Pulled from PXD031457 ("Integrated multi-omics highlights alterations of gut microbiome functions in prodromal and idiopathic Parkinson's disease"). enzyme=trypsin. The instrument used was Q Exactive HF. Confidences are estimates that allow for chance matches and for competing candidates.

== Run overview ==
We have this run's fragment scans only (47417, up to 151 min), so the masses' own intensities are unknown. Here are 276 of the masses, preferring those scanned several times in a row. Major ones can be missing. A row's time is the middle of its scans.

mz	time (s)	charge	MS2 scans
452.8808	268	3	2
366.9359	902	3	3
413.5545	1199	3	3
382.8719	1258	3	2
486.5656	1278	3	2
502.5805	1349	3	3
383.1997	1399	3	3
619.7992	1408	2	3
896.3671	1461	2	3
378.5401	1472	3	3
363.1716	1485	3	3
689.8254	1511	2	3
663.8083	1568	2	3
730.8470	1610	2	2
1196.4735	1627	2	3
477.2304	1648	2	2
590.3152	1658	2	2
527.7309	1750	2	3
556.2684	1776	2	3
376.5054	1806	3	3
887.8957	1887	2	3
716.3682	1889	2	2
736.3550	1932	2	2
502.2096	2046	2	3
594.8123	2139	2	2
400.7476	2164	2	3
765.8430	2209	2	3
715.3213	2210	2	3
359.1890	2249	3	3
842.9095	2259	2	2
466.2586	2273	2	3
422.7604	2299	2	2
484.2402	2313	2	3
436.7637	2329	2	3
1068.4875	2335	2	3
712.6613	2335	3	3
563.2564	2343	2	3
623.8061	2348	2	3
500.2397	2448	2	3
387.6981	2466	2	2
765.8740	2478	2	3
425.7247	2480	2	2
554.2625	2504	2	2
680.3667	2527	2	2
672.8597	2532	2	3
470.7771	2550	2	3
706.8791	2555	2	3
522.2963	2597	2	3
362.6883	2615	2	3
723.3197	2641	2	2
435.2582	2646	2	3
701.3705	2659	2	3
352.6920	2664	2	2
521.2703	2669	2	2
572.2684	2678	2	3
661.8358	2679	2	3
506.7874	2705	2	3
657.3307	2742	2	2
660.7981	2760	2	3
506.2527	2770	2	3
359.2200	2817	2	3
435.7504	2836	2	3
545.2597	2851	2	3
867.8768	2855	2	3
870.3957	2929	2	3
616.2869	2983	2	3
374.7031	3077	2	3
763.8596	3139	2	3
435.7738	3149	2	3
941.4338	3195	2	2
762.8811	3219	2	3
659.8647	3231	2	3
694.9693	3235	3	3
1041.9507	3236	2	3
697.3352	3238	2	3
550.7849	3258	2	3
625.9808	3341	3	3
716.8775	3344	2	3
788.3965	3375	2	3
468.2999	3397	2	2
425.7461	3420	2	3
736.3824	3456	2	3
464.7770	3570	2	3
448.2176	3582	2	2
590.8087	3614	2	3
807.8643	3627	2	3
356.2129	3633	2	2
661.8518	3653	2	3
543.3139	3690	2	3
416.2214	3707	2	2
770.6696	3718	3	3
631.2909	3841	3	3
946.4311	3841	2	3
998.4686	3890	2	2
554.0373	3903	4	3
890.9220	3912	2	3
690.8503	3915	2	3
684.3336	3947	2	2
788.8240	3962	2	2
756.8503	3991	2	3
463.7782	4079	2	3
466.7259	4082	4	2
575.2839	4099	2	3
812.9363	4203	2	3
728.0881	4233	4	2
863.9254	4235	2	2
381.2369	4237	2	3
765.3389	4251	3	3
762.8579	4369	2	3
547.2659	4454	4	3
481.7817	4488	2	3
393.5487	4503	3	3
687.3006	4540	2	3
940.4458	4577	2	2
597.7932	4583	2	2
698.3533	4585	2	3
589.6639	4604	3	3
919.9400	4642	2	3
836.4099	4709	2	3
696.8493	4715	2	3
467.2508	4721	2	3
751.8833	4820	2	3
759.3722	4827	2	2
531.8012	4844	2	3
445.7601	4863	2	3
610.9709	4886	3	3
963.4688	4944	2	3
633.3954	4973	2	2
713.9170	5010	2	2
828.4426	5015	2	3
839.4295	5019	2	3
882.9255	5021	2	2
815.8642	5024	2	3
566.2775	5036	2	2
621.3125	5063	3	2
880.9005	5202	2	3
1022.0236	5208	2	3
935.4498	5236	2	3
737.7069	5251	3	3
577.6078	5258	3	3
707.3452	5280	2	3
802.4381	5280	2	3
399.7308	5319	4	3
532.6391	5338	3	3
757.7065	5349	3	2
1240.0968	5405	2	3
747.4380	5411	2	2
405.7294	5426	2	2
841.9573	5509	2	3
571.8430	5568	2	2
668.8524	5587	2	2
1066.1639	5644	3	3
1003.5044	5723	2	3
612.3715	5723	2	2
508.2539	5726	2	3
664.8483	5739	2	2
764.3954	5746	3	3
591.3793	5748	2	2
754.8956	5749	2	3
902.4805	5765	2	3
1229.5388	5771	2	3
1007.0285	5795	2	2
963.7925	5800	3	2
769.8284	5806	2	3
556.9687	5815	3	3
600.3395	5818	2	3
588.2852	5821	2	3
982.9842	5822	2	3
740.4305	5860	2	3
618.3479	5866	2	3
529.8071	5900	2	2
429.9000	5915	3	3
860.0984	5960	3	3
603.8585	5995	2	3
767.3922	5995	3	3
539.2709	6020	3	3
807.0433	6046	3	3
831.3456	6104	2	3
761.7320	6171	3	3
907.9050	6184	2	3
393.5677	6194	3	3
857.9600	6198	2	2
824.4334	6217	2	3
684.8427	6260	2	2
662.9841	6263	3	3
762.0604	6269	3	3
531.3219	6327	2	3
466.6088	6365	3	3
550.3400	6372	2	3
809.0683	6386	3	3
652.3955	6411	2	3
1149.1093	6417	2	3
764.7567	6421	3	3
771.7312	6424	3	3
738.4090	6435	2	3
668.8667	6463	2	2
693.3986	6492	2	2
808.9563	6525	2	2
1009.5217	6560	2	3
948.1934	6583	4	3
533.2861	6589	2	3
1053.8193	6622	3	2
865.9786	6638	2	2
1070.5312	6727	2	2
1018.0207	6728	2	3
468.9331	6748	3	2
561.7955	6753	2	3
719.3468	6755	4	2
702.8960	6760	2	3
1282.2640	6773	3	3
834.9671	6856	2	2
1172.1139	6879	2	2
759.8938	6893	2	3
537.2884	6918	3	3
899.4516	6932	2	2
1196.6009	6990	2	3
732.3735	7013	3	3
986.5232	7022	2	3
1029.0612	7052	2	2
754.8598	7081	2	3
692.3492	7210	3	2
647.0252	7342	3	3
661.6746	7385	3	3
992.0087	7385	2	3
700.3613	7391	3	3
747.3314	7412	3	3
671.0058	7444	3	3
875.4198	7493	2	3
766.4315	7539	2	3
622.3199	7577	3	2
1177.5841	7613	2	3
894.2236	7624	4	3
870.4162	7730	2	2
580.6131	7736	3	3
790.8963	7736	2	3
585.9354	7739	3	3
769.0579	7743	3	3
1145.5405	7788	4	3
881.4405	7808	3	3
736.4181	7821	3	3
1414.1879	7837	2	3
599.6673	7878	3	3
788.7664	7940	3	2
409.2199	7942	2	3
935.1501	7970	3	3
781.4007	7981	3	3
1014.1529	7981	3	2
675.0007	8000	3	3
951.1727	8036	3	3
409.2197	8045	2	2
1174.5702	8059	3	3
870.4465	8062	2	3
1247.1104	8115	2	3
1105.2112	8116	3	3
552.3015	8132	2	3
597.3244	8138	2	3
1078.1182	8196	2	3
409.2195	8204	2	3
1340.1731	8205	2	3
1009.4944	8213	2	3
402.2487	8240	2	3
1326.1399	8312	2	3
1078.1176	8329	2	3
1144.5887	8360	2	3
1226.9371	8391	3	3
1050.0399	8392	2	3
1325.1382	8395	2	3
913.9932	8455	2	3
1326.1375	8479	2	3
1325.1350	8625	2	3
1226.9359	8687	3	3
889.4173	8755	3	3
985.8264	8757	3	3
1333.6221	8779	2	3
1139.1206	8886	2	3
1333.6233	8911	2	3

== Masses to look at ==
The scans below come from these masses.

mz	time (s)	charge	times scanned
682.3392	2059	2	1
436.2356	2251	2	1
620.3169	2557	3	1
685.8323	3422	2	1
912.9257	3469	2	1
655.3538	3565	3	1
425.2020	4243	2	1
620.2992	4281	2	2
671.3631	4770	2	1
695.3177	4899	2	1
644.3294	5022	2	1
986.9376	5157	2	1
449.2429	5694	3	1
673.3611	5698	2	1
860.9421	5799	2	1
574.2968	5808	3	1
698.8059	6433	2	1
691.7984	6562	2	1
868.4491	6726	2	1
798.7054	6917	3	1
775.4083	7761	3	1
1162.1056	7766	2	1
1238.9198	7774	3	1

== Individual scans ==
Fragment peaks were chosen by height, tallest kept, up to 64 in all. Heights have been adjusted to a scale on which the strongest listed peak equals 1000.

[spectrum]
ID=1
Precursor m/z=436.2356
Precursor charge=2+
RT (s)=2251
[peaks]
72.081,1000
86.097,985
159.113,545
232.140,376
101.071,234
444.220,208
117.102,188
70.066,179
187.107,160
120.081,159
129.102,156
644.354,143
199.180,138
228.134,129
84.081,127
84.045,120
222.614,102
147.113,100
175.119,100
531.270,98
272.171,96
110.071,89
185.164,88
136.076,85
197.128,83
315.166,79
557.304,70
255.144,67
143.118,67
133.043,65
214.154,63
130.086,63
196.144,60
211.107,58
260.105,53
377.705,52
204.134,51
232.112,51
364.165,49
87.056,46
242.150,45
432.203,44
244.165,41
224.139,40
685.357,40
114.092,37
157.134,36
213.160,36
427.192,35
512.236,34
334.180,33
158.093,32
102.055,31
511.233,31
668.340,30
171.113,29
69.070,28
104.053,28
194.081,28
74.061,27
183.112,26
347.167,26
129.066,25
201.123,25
Fragment assignments: {"immonium P": 70.066, "immonium V": 72.081, "immonium Q-17": 84.045, "immonium L/I": 86.097, "immonium Q": 101.071, "y(1)-17": 158.093, "a(2)": 159.113, "y(1)": 175.119, "b(2)": 187.107, "internal QL-28": 214.154, "y(4)^2": 222.614, "internal VQ": 228.134, "y(2)": 232.140, "internal QL": 242.150, "b(3)": 315.166, "y(6)-18^2": 334.180, "y(3)": 347.167, "y(4)-17": 427.192, "y(4)": 444.220, "y(5)": 557.304, "y(6)-17": 668.340, "y(6)": 685.357}
ID: SVQLPDGR
Estimated confidence: 99%

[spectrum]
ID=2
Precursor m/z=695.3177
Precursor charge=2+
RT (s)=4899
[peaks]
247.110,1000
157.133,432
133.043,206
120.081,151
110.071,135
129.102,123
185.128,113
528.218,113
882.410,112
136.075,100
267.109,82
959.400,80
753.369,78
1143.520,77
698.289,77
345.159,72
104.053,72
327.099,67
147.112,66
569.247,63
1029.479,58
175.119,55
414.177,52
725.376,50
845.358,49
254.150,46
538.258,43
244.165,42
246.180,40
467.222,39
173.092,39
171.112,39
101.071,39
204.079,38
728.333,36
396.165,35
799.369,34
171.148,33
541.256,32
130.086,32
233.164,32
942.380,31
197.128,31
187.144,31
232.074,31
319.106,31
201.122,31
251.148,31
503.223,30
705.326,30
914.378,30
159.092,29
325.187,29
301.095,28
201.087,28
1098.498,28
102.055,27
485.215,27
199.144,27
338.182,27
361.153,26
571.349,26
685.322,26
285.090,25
Fragment assignments: {"immonium E": 102.055, "immonium M": 104.053, "immonium H": 110.071, "immonium F": 120.081, "immonium C(cam)": 133.043, "a(2)": 157.133, "b(2)": 185.128, "internal SL": 201.122, "internal C[Carbamidomethyl]A-28": 204.079, "internal C[Carbamidomethyl]A": 232.074, "y(2)": 247.110, "internal LH": 251.148, "internal HE": 267.109, "internal C[Carbamidomethyl]AS-18": 301.095, "internal C[Carbamidomethyl]AS": 319.106, "internal SLH": 338.182, "b(3)": 345.159, "y(3)": 361.153, "internal HEF-18": 396.165, "internal HEF": 414.177, "internal SLHE": 467.222, "b(5)-18": 485.215, "b(5)": 503.223, "internal HEFN": 528.218, "a(7)": 725.376, "b(7)": 753.369, "b(8)": 882.410, "b(9)": 1029.479, "b(10)": 1143.520}
ID: AIC[Carbamidomethyl]ASLHEFNPM
Estimated confidence: 99%

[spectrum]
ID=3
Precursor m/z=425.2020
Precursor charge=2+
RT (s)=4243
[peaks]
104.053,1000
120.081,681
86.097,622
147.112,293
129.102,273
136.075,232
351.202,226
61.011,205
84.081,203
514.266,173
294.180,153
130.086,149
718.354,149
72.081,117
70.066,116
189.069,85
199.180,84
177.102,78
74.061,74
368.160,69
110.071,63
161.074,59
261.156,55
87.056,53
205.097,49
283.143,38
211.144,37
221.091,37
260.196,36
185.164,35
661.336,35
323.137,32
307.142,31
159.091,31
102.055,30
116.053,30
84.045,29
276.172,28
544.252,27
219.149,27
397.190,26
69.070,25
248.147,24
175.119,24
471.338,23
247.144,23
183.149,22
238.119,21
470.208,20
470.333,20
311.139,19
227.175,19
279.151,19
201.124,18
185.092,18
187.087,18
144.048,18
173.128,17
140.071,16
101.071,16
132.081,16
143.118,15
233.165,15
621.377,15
Fragment assignments: {"immonium K-17": 84.081, "immonium M": 104.053, "immonium F": 120.081, "y(1)-18": 129.102, "y(1)-17": 130.086, "immonium Y": 136.075, "y(1)": 147.112, "a(2)": 161.074, "internal GF-28": 177.102, "b(2)": 189.069, "internal GF": 205.097, "internal YG": 221.091, "y(2)-18": 276.172, "internal FY-28": 283.143, "y(2)": 294.180, "internal FY": 311.139, "y(3)": 351.202, "internal GFY": 368.160, "y(4)": 514.266, "y(5)": 661.336, "y(6)": 718.354}
ID: MGFYGFK
Estimated confidence: 99%

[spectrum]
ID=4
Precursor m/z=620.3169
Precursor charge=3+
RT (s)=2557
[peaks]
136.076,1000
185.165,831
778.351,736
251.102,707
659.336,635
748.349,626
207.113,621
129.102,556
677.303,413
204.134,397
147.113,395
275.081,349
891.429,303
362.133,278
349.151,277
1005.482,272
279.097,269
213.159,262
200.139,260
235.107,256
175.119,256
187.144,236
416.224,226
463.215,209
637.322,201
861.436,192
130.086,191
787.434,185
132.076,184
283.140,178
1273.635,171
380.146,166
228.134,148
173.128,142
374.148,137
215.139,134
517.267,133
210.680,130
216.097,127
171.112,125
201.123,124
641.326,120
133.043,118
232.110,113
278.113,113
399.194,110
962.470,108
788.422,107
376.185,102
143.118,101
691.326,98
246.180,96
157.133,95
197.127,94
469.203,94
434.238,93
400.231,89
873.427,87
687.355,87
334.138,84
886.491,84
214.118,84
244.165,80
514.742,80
Fragment assignments: {"y(1)-18": 129.102, "y(1)-17": 130.086, "immonium C(cam)": 133.043, "y(1)": 147.113, "a(2)": 185.165, "y(2)": 204.134, "b(2)": 213.159, "y(5)^2": 232.110, "internal VNC[Carbamidomethyl]": 374.148, "y(5)": 463.215, "y(13)^2": 637.322, "y(7)-18": 641.326, "y(7)": 659.336, "y(8)": 787.434, "y(17)^2": 873.427, "y(9)": 886.491, "y(13)": 1273.635}
ID: IVNC[Carbamidomethyl]VGDNTVKPVGSDGK
Estimated confidence: 99%

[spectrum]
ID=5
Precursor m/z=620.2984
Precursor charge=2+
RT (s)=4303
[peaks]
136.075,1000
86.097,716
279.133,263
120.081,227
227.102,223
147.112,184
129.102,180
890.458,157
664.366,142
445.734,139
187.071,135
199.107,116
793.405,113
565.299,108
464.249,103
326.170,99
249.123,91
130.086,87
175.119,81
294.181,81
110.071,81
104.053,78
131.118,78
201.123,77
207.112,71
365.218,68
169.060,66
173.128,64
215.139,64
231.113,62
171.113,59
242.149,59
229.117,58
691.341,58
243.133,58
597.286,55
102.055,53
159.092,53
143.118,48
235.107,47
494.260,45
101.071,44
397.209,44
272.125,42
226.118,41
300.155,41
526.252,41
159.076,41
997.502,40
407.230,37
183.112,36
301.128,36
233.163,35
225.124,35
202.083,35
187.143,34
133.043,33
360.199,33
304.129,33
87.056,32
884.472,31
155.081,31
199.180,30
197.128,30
Fragment assignments: {"a(1)": 102.055, "immonium F": 120.081, "y(1)-18": 129.102, "y(1)-17": 130.086, "immonium Y": 136.075, "internal VA-28": 143.118, "y(1)": 147.112, "a(2)": 159.076, "b(2)-18": 169.060, "internal VA": 171.113, "b(2)": 187.071, "internal PE-28": 199.107, "internal EV-28": 201.123, "internal PE": 227.102, "internal EV": 229.117, "internal AEA": 272.125, "y(2)": 294.181, "internal EVA": 300.155, "internal PEV": 326.170, "y(3)": 365.218, "y(7)^2": 397.209, "y(8)^2": 445.734, "y(4)": 494.260, "internal PEVAE": 526.252, "y(5)": 565.299, "internal PEVAEA": 597.286, "y(6)": 664.366, "y(7)": 793.405, "y(8)": 890.458}
ID: EGYPEVAEAFK
Estimated confidence: 99%

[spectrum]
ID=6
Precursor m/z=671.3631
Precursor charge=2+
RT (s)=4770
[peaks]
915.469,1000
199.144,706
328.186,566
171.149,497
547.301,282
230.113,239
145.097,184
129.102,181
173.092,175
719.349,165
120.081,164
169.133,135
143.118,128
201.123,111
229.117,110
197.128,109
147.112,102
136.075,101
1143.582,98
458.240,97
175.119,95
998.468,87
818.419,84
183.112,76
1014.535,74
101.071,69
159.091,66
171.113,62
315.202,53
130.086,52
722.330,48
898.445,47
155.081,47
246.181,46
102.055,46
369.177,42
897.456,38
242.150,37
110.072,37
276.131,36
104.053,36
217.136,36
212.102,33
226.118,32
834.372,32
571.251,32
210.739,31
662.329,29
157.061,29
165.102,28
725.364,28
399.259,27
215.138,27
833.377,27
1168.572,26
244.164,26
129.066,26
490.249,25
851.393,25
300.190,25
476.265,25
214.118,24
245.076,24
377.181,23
Fragment assignments: {"immonium E": 102.055, "immonium M": 104.053, "internal LG-28": 143.118, "internal VP-28": 169.133, "internal LG": 171.113, "a(2)": 171.149, "y(1)": 175.119, "internal VP": 197.128, "b(2)": 199.144, "internal VE-28": 201.123, "internal VE": 229.117, "a(3)": 300.190, "b(3)": 328.186, "internal PVGD": 369.177, "y(9)^2": 458.240, "y(4)": 476.265, "y(5)": 547.301, "internal PVGDAM": 571.251, "y(6)": 662.329, "y(7)": 719.349, "y(8)": 818.419, "y(9)-18": 897.456, "y(9)-17": 898.445, "y(9)": 915.469, "y(10)": 1014.535, "y(11)": 1143.582}
ID: VVEVPVGDAMLGR
Estimated confidence: 99%

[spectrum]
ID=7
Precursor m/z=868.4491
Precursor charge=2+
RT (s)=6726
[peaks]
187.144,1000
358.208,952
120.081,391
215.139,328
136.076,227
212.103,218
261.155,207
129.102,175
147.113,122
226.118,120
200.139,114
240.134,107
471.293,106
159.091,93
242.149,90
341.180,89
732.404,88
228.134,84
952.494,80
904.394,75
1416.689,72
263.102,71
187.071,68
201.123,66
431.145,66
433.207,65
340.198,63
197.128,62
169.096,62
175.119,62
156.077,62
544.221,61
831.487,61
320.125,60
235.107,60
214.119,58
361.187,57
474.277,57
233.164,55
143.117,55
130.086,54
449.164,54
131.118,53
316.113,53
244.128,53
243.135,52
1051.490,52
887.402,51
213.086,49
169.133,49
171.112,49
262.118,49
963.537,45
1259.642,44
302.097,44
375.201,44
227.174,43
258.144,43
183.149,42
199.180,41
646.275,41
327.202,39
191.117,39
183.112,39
Fragment assignments: {"immonium F": 120.081, "y(1)-18": 129.102, "y(1)-17": 130.086, "y(1)": 147.113, "internal GE": 187.071, "a(2)": 187.144, "b(2)-18": 197.128, "internal PN": 212.103, "internal VN": 214.119, "b(2)": 215.139, "internal FD-28": 235.107, "internal EL": 243.135, "y(2)-17": 244.128, "y(2)": 261.155, "internal NF": 262.118, "internal FD": 263.102, "internal DGE": 302.097, "internal GEE": 316.113, "internal FDG": 320.125, "internal LVN": 327.202, "y(3)-18": 340.198, "y(3)-17": 341.180, "y(3)": 358.208, "internal VNF": 361.187, "internal NFI": 375.201, "internal IFDG": 433.207, "internal FDGE": 449.164, "y(4)": 471.293, "y(6)": 732.404}
ID: TIFDGEELVNFIPNK
Estimated confidence: 99%

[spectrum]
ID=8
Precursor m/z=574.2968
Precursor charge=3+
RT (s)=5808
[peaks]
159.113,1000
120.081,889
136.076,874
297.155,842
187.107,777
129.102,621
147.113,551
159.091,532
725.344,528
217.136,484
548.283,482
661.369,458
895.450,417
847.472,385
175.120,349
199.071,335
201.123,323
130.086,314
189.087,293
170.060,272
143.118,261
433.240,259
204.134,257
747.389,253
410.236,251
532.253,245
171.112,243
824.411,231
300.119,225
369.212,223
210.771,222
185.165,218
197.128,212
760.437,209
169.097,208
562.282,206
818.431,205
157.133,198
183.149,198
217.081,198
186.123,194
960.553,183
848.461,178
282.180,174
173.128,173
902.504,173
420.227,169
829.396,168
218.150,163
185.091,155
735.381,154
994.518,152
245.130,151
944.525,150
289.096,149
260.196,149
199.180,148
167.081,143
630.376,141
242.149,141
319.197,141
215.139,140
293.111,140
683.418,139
Fragment assignments: {"y(1)-18": 129.102, "y(1)-17": 130.086, "immonium Y": 136.076, "y(1)": 147.113, "a(2)": 189.087, "b(2)-18": 199.071, "y(2)-17": 201.123, "b(2)": 217.081, "y(2)": 218.150, "internal PAQ": 297.155, "b(3)-18": 300.119, "y(3)": 319.197, "internal PAQI": 410.236, "y(4)": 433.240, "y(5)": 562.282, "y(6)": 725.344, "y(7)": 824.411, "y(8)": 895.450, "y(9)": 994.518}
ID: DTTPAQIVAVYENTAK
Estimated confidence: 99%

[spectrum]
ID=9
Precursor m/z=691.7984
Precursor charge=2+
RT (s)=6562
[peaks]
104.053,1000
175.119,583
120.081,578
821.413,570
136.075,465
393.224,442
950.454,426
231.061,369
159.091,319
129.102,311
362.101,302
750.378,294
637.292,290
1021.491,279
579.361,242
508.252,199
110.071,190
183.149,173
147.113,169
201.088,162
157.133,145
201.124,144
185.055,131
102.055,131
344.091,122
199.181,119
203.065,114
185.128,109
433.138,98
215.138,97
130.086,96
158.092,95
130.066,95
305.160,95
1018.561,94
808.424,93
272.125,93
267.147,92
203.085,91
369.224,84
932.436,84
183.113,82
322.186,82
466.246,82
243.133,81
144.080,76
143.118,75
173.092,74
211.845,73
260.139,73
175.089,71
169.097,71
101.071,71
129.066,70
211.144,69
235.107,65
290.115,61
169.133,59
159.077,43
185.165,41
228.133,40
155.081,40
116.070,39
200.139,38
Fragment assignments: {"immonium E": 102.055, "immonium M": 104.053, "immonium F": 120.081, "y(1)-17": 158.092, "internal AE-28": 173.092, "internal MA-28": 175.089, "y(1)": 175.119, "internal AE": 201.088, "a(2)": 203.065, "internal MA": 203.085, "b(2)": 231.061, "internal AEA": 272.125, "y(2)-17": 305.160, "y(2)": 322.186, "b(3)-18": 344.091, "b(3)": 362.101, "y(3)": 393.224, "b(4)": 433.138, "y(6)": 750.378, "y(7)": 821.413, "y(8)-18": 932.436, "y(8)": 950.454, "y(9)": 1021.491}
ID: DDMAEAVEEAFR
Estimated confidence: 99%

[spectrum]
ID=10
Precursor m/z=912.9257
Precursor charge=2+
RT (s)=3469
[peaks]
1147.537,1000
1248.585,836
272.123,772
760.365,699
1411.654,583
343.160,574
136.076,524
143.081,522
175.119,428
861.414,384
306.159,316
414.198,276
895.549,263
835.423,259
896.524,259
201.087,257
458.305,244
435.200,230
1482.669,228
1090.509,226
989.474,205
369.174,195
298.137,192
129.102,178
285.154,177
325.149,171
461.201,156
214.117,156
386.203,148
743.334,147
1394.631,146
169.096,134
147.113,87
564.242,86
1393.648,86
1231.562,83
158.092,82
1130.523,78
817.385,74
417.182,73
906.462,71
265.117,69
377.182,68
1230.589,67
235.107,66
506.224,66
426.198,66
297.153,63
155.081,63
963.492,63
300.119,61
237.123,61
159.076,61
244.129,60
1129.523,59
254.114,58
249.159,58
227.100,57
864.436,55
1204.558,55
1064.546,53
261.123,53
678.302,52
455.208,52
Fragment assignments: {"immonium Y": 136.076, "b(2)": 143.081, "y(1)-17": 158.092, "internal TG": 159.076, "y(1)": 175.119, "internal AE": 201.087, "internal AY": 235.107, "internal YT-28": 237.123, "a(3)": 244.129, "b(3)-18": 254.114, "internal YT": 265.117, "b(3)": 272.123, "y(2)": 306.159, "b(4)-18": 325.149, "b(4)": 343.160, "a(5)": 386.203, "b(5)": 414.198, "y(3)": 435.200, "y(4)": 564.242, "b(7)": 678.302, "y(6)-17": 743.334, "y(6)": 760.365, "y(7)": 861.414, "y(8)": 989.474, "y(9)": 1090.509, "y(10)-18": 1129.523, "y(10)-17": 1130.523, "y(10)": 1147.537, "y(11)-18": 1230.589, "y(11)-17": 1231.562, "y(11)": 1248.585, "y(12)-18": 1393.648, "y(12)-17": 1394.631, "y(12)": 1411.654, "y(13)": 1482.669}
ID: AAEAAYTGTQTPVEEMR
Estimated confidence: 99%

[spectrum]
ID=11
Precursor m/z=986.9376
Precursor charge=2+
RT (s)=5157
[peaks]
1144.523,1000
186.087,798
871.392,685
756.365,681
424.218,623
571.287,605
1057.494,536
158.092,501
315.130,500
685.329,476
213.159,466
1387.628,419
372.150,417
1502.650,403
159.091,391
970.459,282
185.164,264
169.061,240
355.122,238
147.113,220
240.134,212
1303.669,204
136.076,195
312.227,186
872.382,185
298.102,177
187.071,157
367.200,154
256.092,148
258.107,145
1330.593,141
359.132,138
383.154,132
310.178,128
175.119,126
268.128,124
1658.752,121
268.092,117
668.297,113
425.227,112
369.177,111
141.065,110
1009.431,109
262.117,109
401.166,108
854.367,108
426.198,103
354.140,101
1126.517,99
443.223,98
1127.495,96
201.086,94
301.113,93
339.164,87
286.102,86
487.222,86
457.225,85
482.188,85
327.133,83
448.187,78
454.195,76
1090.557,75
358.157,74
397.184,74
Fragment assignments: {"immonium Y": 136.076, "y(1)": 147.113, "a(2)": 158.092, "immonium W": 159.091, "b(2)-17": 169.061, "b(2)": 186.087, "internal EG": 187.071, "internal AE": 201.086, "internal AEG": 258.107, "internal NF": 262.117, "b(3)-17": 298.102, "internal DAN": 301.113, "y(2)": 310.178, "b(3)": 315.130, "b(4)-18": 354.140, "b(4)-17": 355.122, "internal DGW": 359.132, "y(3)": 367.200, "b(4)": 372.150, "internal EGVD": 401.166, "y(4)": 424.218, "b(5)-17": 454.195, "y(5)": 571.287, "y(6)-17": 668.297, "y(6)": 685.329, "y(7)": 756.365, "y(8)-17": 854.367, "y(8)": 871.392, "y(9)": 970.459, "y(10)": 1057.494, "y(11)-18": 1126.517, "y(11)-17": 1127.495, "y(11)": 1144.523, "y(12)": 1330.593, "y(13)": 1387.628, "y(14)": 1502.650, "y(16)": 1658.752}
ID: NAEGVDGWSSVDANFGGYK
Estimated confidence: 99%

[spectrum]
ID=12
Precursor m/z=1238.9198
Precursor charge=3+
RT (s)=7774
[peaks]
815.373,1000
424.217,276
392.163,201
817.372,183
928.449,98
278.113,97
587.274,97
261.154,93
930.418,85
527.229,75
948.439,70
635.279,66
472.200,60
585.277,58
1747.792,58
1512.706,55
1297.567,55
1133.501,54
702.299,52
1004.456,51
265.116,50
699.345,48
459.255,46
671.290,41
Fragment assignments: {"y(2)": 261.154, "b(2)": 265.116, "internal YN": 278.113, "internal PMY": 392.163, "y(3)": 424.217, "internal DQLD": 472.200, "y(4)": 587.274, "b(5)": 635.279, "y(6)": 815.373, "y(7)": 928.449, "y(12)": 1512.706}
ID: TYQNQGYQDQLDAATIYNLLENDIIPMYYNK via the M+2 peak
Estimated confidence: 30%
Next best: TYQNQGYQDQLDAATIYN[Deamidated]LLENDIIPMYYNK via the M+1 peak (15%)
The 1 Da shift has two readings: isotope or deamidation.

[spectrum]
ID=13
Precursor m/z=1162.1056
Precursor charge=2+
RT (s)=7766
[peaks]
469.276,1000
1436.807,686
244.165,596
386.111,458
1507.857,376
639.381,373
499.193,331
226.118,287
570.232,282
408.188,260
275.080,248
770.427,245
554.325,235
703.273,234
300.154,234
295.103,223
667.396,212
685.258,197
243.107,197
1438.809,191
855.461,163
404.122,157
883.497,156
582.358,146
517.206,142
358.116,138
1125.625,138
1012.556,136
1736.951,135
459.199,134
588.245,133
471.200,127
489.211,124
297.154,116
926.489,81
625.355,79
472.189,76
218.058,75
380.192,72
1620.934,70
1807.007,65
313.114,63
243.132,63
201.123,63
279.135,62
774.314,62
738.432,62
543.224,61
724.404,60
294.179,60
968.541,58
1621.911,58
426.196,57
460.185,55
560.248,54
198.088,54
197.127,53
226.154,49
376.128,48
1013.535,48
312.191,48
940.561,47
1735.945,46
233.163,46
Fragment assignments: {"internal GC[Carbamidomethyl]": 218.058, "internal PQ": 226.118, "y(2)-18": 226.154, "internal LE": 243.132, "y(2)": 244.165, "internal GGC[Carbamidomethyl]": 275.080, "internal PTL-18": 294.179, "internal LAD": 300.154, "internal PTL": 312.191, "a(4)": 376.128, "b(4)-18": 386.111, "b(4)": 404.122, "internal C[Carbamidomethyl]LAD": 460.185, "y(4)": 469.276, "a(5)": 489.211, "b(5)-18": 499.193, "b(5)": 517.206, "a(6)": 560.248, "b(6)-18": 570.232, "y(5)": 582.358, "b(6)": 588.245, "y(6)": 639.381, "internal PTLLEI": 667.396, "b(7)-18": 685.258, "b(7)": 703.273, "y(7)": 770.427, "y(8)": 883.497, "y(9)": 1012.556, "y(10)": 1125.625, "y(13)": 1436.807, "y(14)": 1507.857, "y(15)": 1620.934, "y(16)": 1735.945, "y(17)": 1807.007}
ID: EGGC[Carbamidomethyl]LADIAPTLLEIMGLPQPK
Estimated confidence: 99%

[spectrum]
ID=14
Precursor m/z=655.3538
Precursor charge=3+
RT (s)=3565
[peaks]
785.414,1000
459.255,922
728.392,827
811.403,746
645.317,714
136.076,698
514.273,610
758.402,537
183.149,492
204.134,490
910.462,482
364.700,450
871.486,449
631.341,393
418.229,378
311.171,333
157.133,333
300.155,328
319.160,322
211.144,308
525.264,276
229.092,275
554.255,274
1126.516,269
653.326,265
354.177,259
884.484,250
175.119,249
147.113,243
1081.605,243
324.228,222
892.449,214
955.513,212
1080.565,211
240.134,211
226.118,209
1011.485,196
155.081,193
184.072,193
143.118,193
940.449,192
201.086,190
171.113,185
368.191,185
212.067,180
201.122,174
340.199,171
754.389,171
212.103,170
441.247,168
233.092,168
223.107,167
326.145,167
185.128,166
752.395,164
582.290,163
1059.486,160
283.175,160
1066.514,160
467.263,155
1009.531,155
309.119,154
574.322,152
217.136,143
Fragment assignments: {"y(1)": 147.113, "y(2)": 204.134, "internal GPG": 212.103, "b(2)-18": 240.134, "internal AEV": 300.155, "internal VGPG": 311.171, "y(3)": 319.160, "internal PQQ": 354.177, "y(8)^2": 364.700, "y(4)": 418.229, "internal PGGVVD": 525.264, "internal PQQAE": 554.255, "y(6)": 574.322, "y(7)": 631.341, "internal PQQAEV": 653.326, "y(8)": 728.392, "y(9)": 785.414, "y(10)": 884.484, "b(8)-18": 892.449, "b(8)": 910.462, "y(11)": 955.513, "b(9)": 1009.531, "b(10)": 1080.565}
ID: EKPQQAEVVAVGPGGVVDGK
Estimated confidence: 99%

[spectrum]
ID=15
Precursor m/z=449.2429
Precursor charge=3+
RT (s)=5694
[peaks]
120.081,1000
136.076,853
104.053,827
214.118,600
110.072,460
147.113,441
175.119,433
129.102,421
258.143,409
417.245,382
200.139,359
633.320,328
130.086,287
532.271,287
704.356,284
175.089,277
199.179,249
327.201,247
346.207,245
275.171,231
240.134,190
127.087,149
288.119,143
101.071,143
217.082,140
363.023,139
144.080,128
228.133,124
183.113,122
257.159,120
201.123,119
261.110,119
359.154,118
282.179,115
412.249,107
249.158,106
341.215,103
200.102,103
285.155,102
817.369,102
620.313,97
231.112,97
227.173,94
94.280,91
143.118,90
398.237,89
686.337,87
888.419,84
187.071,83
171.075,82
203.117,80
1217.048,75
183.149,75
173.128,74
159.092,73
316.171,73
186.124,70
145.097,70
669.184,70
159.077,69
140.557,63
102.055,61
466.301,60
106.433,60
Fragment assignments: {"immonium Q": 101.071, "immonium M": 104.053, "y(1)-18": 129.102, "y(1)-17": 130.086, "y(1)": 147.113, "a(2)": 186.124, "b(2)": 214.118, "y(2)-18": 257.159, "y(2)-17": 258.143, "y(2)": 275.171, "internal ATD": 288.119, "internal LAM": 316.171, "b(3)": 327.201, "internal NLL": 341.215, "y(3)": 346.207, "internal ATDA": 359.154, "y(4)": 417.245, "y(5)": 532.271, "y(6)": 633.320, "y(7)": 704.356, "y(9)-18": 888.419}
ID: VNLLAMATDAAQK
Estimated confidence: 99%

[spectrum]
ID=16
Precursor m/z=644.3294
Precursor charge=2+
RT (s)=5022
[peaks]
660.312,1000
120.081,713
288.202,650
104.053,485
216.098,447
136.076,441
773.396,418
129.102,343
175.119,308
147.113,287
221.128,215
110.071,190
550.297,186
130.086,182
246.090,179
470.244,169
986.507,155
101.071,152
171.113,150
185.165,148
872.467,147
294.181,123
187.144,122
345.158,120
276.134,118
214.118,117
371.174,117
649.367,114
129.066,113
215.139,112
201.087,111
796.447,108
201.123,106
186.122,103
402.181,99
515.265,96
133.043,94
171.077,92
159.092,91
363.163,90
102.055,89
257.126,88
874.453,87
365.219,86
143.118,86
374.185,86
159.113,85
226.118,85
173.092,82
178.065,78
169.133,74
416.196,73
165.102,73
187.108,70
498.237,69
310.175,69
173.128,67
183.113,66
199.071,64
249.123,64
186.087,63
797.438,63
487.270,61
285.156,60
Fragment assignments: -
ID: none found

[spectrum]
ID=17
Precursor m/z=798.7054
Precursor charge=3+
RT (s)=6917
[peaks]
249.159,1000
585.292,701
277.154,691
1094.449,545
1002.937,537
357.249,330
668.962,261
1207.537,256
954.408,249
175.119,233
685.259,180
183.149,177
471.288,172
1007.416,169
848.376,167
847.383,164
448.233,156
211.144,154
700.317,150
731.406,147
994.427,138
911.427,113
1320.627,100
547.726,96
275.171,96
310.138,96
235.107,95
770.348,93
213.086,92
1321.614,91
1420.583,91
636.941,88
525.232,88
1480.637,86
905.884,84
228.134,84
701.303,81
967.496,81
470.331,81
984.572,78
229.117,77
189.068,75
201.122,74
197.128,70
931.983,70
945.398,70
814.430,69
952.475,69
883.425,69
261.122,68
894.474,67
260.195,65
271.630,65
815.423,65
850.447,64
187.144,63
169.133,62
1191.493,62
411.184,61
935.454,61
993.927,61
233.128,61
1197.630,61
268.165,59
Fragment assignments: {"y(1)": 175.119, "internal LP-28": 183.149, "internal LS": 201.122, "internal LP": 211.144, "internal PD": 213.086, "a(2)": 249.159, "b(2)": 277.154, "internal PPD": 310.138, "internal PPDT": 411.184, "y(3)": 448.233, "internal PPDTN": 525.232, "y(8)^2": 547.726, "y(4)": 585.292, "y(16)^3": 668.962, "internal PPDTNC[Carbamidomethyl]": 685.259, "y(5)": 700.317, "y(6)": 847.383, "y(13)^2": 848.376, "y(14)^2": 905.884, "y(15)-18^2": 945.398, "y(15)^2": 954.408, "y(16)-18^2": 993.927, "y(16)-17^2": 994.427, "y(16)^2": 1002.937, "y(7)": 1007.416, "y(8)": 1094.449, "y(9)": 1207.537, "y(10)": 1320.627, "y(11)": 1480.637}
ID: LYLPPDTNC[Carbamidomethyl]LLSC[Carbamidomethyl]FDHC[Carbamidomethyl]IR
Estimated confidence: 99%

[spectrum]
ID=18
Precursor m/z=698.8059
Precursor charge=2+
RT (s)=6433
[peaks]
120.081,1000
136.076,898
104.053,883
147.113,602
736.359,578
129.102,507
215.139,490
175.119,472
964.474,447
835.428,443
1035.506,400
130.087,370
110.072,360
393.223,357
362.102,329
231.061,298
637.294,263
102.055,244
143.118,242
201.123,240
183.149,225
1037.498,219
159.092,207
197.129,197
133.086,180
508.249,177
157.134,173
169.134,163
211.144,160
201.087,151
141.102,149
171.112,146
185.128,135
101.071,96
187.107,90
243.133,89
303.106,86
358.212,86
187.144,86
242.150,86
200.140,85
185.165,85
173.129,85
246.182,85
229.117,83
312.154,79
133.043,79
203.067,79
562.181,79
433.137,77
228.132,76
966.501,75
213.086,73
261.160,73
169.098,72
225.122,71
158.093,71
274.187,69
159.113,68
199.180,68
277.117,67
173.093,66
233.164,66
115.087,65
Fragment assignments: {"immonium E": 102.055, "immonium M": 104.053, "immonium F": 120.081, "y(1)-17": 158.093, "y(1)": 175.119, "a(2)": 203.067, "b(2)": 231.061, "b(3)": 362.102, "y(3)": 393.223, "b(4)": 433.137, "b(5)": 562.181, "y(7)": 835.428, "y(8)": 964.474, "y(9)": 1035.506}
ID: DDMAEAVE[Methyl]EAFR
Estimated confidence: 40%
Next best: DDMAEAVEE[Methyl]AFR (40%)
Same sequence; the site is what is uncertain.

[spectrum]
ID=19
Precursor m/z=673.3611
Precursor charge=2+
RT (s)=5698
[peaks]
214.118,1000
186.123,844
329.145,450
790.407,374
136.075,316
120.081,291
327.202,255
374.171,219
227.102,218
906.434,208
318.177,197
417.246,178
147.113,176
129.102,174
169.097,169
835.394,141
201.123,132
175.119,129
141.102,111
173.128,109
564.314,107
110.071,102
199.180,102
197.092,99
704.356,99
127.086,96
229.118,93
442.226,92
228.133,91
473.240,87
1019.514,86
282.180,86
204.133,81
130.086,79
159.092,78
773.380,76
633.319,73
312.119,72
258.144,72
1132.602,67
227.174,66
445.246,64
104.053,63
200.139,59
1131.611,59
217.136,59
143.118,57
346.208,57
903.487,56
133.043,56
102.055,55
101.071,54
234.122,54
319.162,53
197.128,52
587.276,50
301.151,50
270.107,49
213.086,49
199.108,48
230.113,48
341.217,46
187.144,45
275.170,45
The same neutral mass as scan 15, at another charge and at about the same time. The peaks in common include that scan's b(2), b(3), y(1), y(2), y(3), y(4), y(6) and y(7).
Fragment assignments: {"immonium Q": 101.071, "immonium M": 104.053, "y(1)-18": 129.102, "y(1)-17": 130.086, "y(1)": 147.113, "a(2)": 186.123, "b(2)-17": 197.092, "internal LL-28": 199.180, "internal NL-28": 200.139, "b(2)": 214.118, "internal LL": 227.174, "internal NL": 228.133, "y(2)-17": 258.144, "y(2)": 275.170, "b(3)": 327.202, "internal NLL": 341.217, "y(3)": 346.208, "y(4)": 417.246, "y(6)": 633.319, "y(7)": 704.356, "y(8)": 835.394, "y(9)": 906.434, "y(10)": 1019.514, "y(11)": 1132.602}
ID: VNLLAMATDAAQK
Estimated confidence: 99%

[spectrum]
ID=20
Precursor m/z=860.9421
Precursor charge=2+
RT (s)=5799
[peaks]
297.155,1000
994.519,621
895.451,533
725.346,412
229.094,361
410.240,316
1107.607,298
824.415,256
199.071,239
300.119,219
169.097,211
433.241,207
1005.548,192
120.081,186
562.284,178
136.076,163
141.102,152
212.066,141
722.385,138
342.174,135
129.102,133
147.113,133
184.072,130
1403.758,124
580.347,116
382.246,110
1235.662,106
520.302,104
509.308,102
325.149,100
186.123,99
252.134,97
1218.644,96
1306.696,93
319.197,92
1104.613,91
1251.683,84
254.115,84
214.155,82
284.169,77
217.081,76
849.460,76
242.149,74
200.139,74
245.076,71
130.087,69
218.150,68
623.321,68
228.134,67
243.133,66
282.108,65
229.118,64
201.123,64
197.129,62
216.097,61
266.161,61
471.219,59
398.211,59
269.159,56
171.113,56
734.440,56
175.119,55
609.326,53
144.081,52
Same neutral mass as scan 8, in a different charge state and at about the same time. Recurring here: scan 8's y(2), y(3), y(4), y(5), y(6), y(7), y(8) and y(9).
Fragment assignments: {"y(1)-18": 129.102, "y(1)-17": 130.087, "immonium Y": 136.076, "internal PA-28": 141.102, "y(1)": 147.113, "internal PA": 169.097, "internal VA": 171.113, "b(2)-18": 199.071, "y(2)-18": 200.139, "y(2)-17": 201.123, "internal QI-28": 214.155, "internal NT": 216.097, "b(2)": 217.081, "y(2)": 218.150, "internal QI": 242.149, "internal PAQ": 297.155, "b(3)-18": 300.119, "y(3)": 319.197, "internal PAQI": 410.240, "y(4)": 433.241, "internal PAQIV": 509.308, "y(5)": 562.284, "internal PAQIVA": 580.347, "y(11)-18^2": 609.326, "y(6)": 725.346, "y(7)": 824.415, "y(8)": 895.451, "y(9)": 994.519, "y(10)": 1107.607, "y(11)-17": 1218.644, "y(11)": 1235.662, "y(12)": 1306.696, "y(13)": 1403.758}
ID: DTTPAQIVAVYENTAK
Estimated confidence: 99%

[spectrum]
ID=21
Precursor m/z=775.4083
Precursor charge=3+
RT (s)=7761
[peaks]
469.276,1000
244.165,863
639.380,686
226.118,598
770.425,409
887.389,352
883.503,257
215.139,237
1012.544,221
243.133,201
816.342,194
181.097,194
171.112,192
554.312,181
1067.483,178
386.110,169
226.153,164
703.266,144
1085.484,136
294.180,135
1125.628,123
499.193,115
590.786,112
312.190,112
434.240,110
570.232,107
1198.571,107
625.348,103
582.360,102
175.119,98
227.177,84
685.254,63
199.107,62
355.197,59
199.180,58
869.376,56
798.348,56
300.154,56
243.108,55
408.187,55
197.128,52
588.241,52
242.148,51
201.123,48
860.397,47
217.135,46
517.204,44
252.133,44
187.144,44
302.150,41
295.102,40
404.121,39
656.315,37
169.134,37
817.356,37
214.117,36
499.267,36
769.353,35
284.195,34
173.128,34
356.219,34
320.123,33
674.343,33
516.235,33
Fragment assignments: {"internal GL": 171.112, "internal PT-18": 181.097, "internal TL-28": 187.144, "internal TL-18": 197.128, "internal PT": 199.107, "internal TL": 215.139, "internal PQ": 226.118, "y(2)-18": 226.153, "internal LE": 243.133, "y(2)": 244.165, "internal PTL-18": 294.180, "internal LAD": 300.154, "internal IMG": 302.150, "internal PTL": 312.190, "y(3)-17": 355.197, "internal LLE": 356.219, "b(4)-18": 386.110, "b(4)": 404.121, "y(4)": 469.276, "b(5)-18": 499.193, "b(5)": 517.204, "y(10)-18^2": 554.312, "b(6)-18": 570.232, "y(5)": 582.360, "b(6)": 588.241, "y(6)": 639.380, "b(7)-18": 685.254, "b(7)": 703.266, "y(7)": 770.425, "b(8)-18": 798.348, "b(8)": 816.342, "b(9)-18": 869.376, "y(8)": 883.503, "b(9)": 887.389, "y(9)": 1012.544, "b(11)-18": 1067.483, "b(11)": 1085.484, "y(10)": 1125.628, "b(12)": 1198.571}
ID: EGGC[Carbamidomethyl]LADIAPTLLEIMGLPQPK via the M+1 peak
Estimated confidence: 99%

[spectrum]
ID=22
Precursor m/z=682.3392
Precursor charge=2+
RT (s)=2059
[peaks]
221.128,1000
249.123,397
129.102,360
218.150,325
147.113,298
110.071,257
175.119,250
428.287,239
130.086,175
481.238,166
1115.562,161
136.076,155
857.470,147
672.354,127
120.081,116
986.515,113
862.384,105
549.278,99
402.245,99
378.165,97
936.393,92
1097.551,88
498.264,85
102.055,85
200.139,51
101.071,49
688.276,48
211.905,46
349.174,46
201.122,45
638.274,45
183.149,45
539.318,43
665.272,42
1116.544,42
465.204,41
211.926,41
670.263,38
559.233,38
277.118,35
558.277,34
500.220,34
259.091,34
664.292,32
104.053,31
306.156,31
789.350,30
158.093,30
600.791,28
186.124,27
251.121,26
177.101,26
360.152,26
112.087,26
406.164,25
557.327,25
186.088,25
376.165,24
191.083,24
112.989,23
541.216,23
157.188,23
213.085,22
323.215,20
Fragment assignments: {"immonium E": 102.055, "immonium F": 120.081, "y(1)-18": 129.102, "y(1)-17": 130.086, "y(1)": 147.113, "internal GK": 186.124, "y(2)-18": 200.139, "y(2)-17": 201.122, "y(2)": 218.150, "a(2)": 221.128, "b(2)": 249.123, "internal EE": 259.091, "internal FE": 277.118, "b(3)-18": 360.152, "b(3)": 378.165, "y(4)": 428.287, "y(5)-18": 539.318, "y(10)-18^2": 549.278, "y(5)": 557.327, "y(10)^2": 558.277, "y(6)": 672.354, "y(8)": 857.470, "b(8)": 936.393, "y(9)": 986.515, "y(10)-18": 1097.551, "y(10)": 1115.562}
ID: TFEEGKDEPIAK
Estimated confidence: 99%

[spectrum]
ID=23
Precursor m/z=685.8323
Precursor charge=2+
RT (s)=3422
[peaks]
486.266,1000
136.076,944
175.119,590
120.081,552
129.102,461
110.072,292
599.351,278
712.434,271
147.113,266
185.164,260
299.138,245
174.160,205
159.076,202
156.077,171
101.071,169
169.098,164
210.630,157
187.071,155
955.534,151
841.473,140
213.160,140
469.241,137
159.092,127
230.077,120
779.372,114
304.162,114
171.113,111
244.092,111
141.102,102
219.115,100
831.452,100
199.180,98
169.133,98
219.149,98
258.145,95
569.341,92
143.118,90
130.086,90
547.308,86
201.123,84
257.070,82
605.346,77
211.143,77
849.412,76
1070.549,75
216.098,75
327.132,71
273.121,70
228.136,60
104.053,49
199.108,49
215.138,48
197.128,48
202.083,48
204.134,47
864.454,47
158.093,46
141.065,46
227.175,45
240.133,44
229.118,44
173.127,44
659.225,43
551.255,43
Fragment assignments: {"y(1)-17": 158.093, "a(2)": 159.076, "y(1)": 175.119, "b(2)": 187.071, "a(3)": 273.121, "y(4)-17": 469.241, "y(4)": 486.266, "y(5)": 599.351, "b(6)": 659.225, "y(6)": 712.434, "y(7)": 841.473, "y(9)": 1070.549}
ID: DANDNEIIPVDR
Estimated confidence: 99%

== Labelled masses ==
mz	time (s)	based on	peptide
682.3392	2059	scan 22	TFEEGKDEPIAK
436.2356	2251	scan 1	SVQLPDGR
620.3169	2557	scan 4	IVNC[Carbamidomethyl]VGDNTVKPVGSDGK
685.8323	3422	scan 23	DANDNEIIPVDR
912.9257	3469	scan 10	AAEAAYTGTQTPVEEMR
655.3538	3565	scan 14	EKPQQAEVVAVGPGGVVDGK
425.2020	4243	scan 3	MGFYGFK
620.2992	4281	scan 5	EGYPEVAEAFK
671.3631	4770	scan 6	VVEVPVGDAMLGR
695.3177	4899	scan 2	AIC[Carbamidomethyl]ASLHEFNPM
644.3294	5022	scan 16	unknown
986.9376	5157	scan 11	NAEGVDGWSSVDANFGGYK
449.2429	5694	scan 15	VNLLAMATDAAQK
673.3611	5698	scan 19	VNLLAMATDAAQK
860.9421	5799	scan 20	DTTPAQIVAVYENTAK
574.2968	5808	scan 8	DTTPAQIVAVYENTAK
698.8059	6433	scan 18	DDMAEAVE[Methyl]EAFR (site uncertain)
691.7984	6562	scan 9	DDMAEAVEEAFR
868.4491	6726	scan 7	TIFDGEELVNFIPNK
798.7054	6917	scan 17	LYLPPDTNC[Carbamidomethyl]LLSC[Carbamidomethyl]FDHC[Carbamidomethyl]IR
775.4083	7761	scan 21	EGGC[Carbamidomethyl]LADIAPTLLEIMGLPQPK via the M+1 peak
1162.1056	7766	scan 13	EGGC[Carbamidomethyl]LADIAPTLLEIMGLPQPK
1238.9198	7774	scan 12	TYQNQGYQDQLDAATIYNLLENDIIPMYYNK via the M+2 peak (only a guess)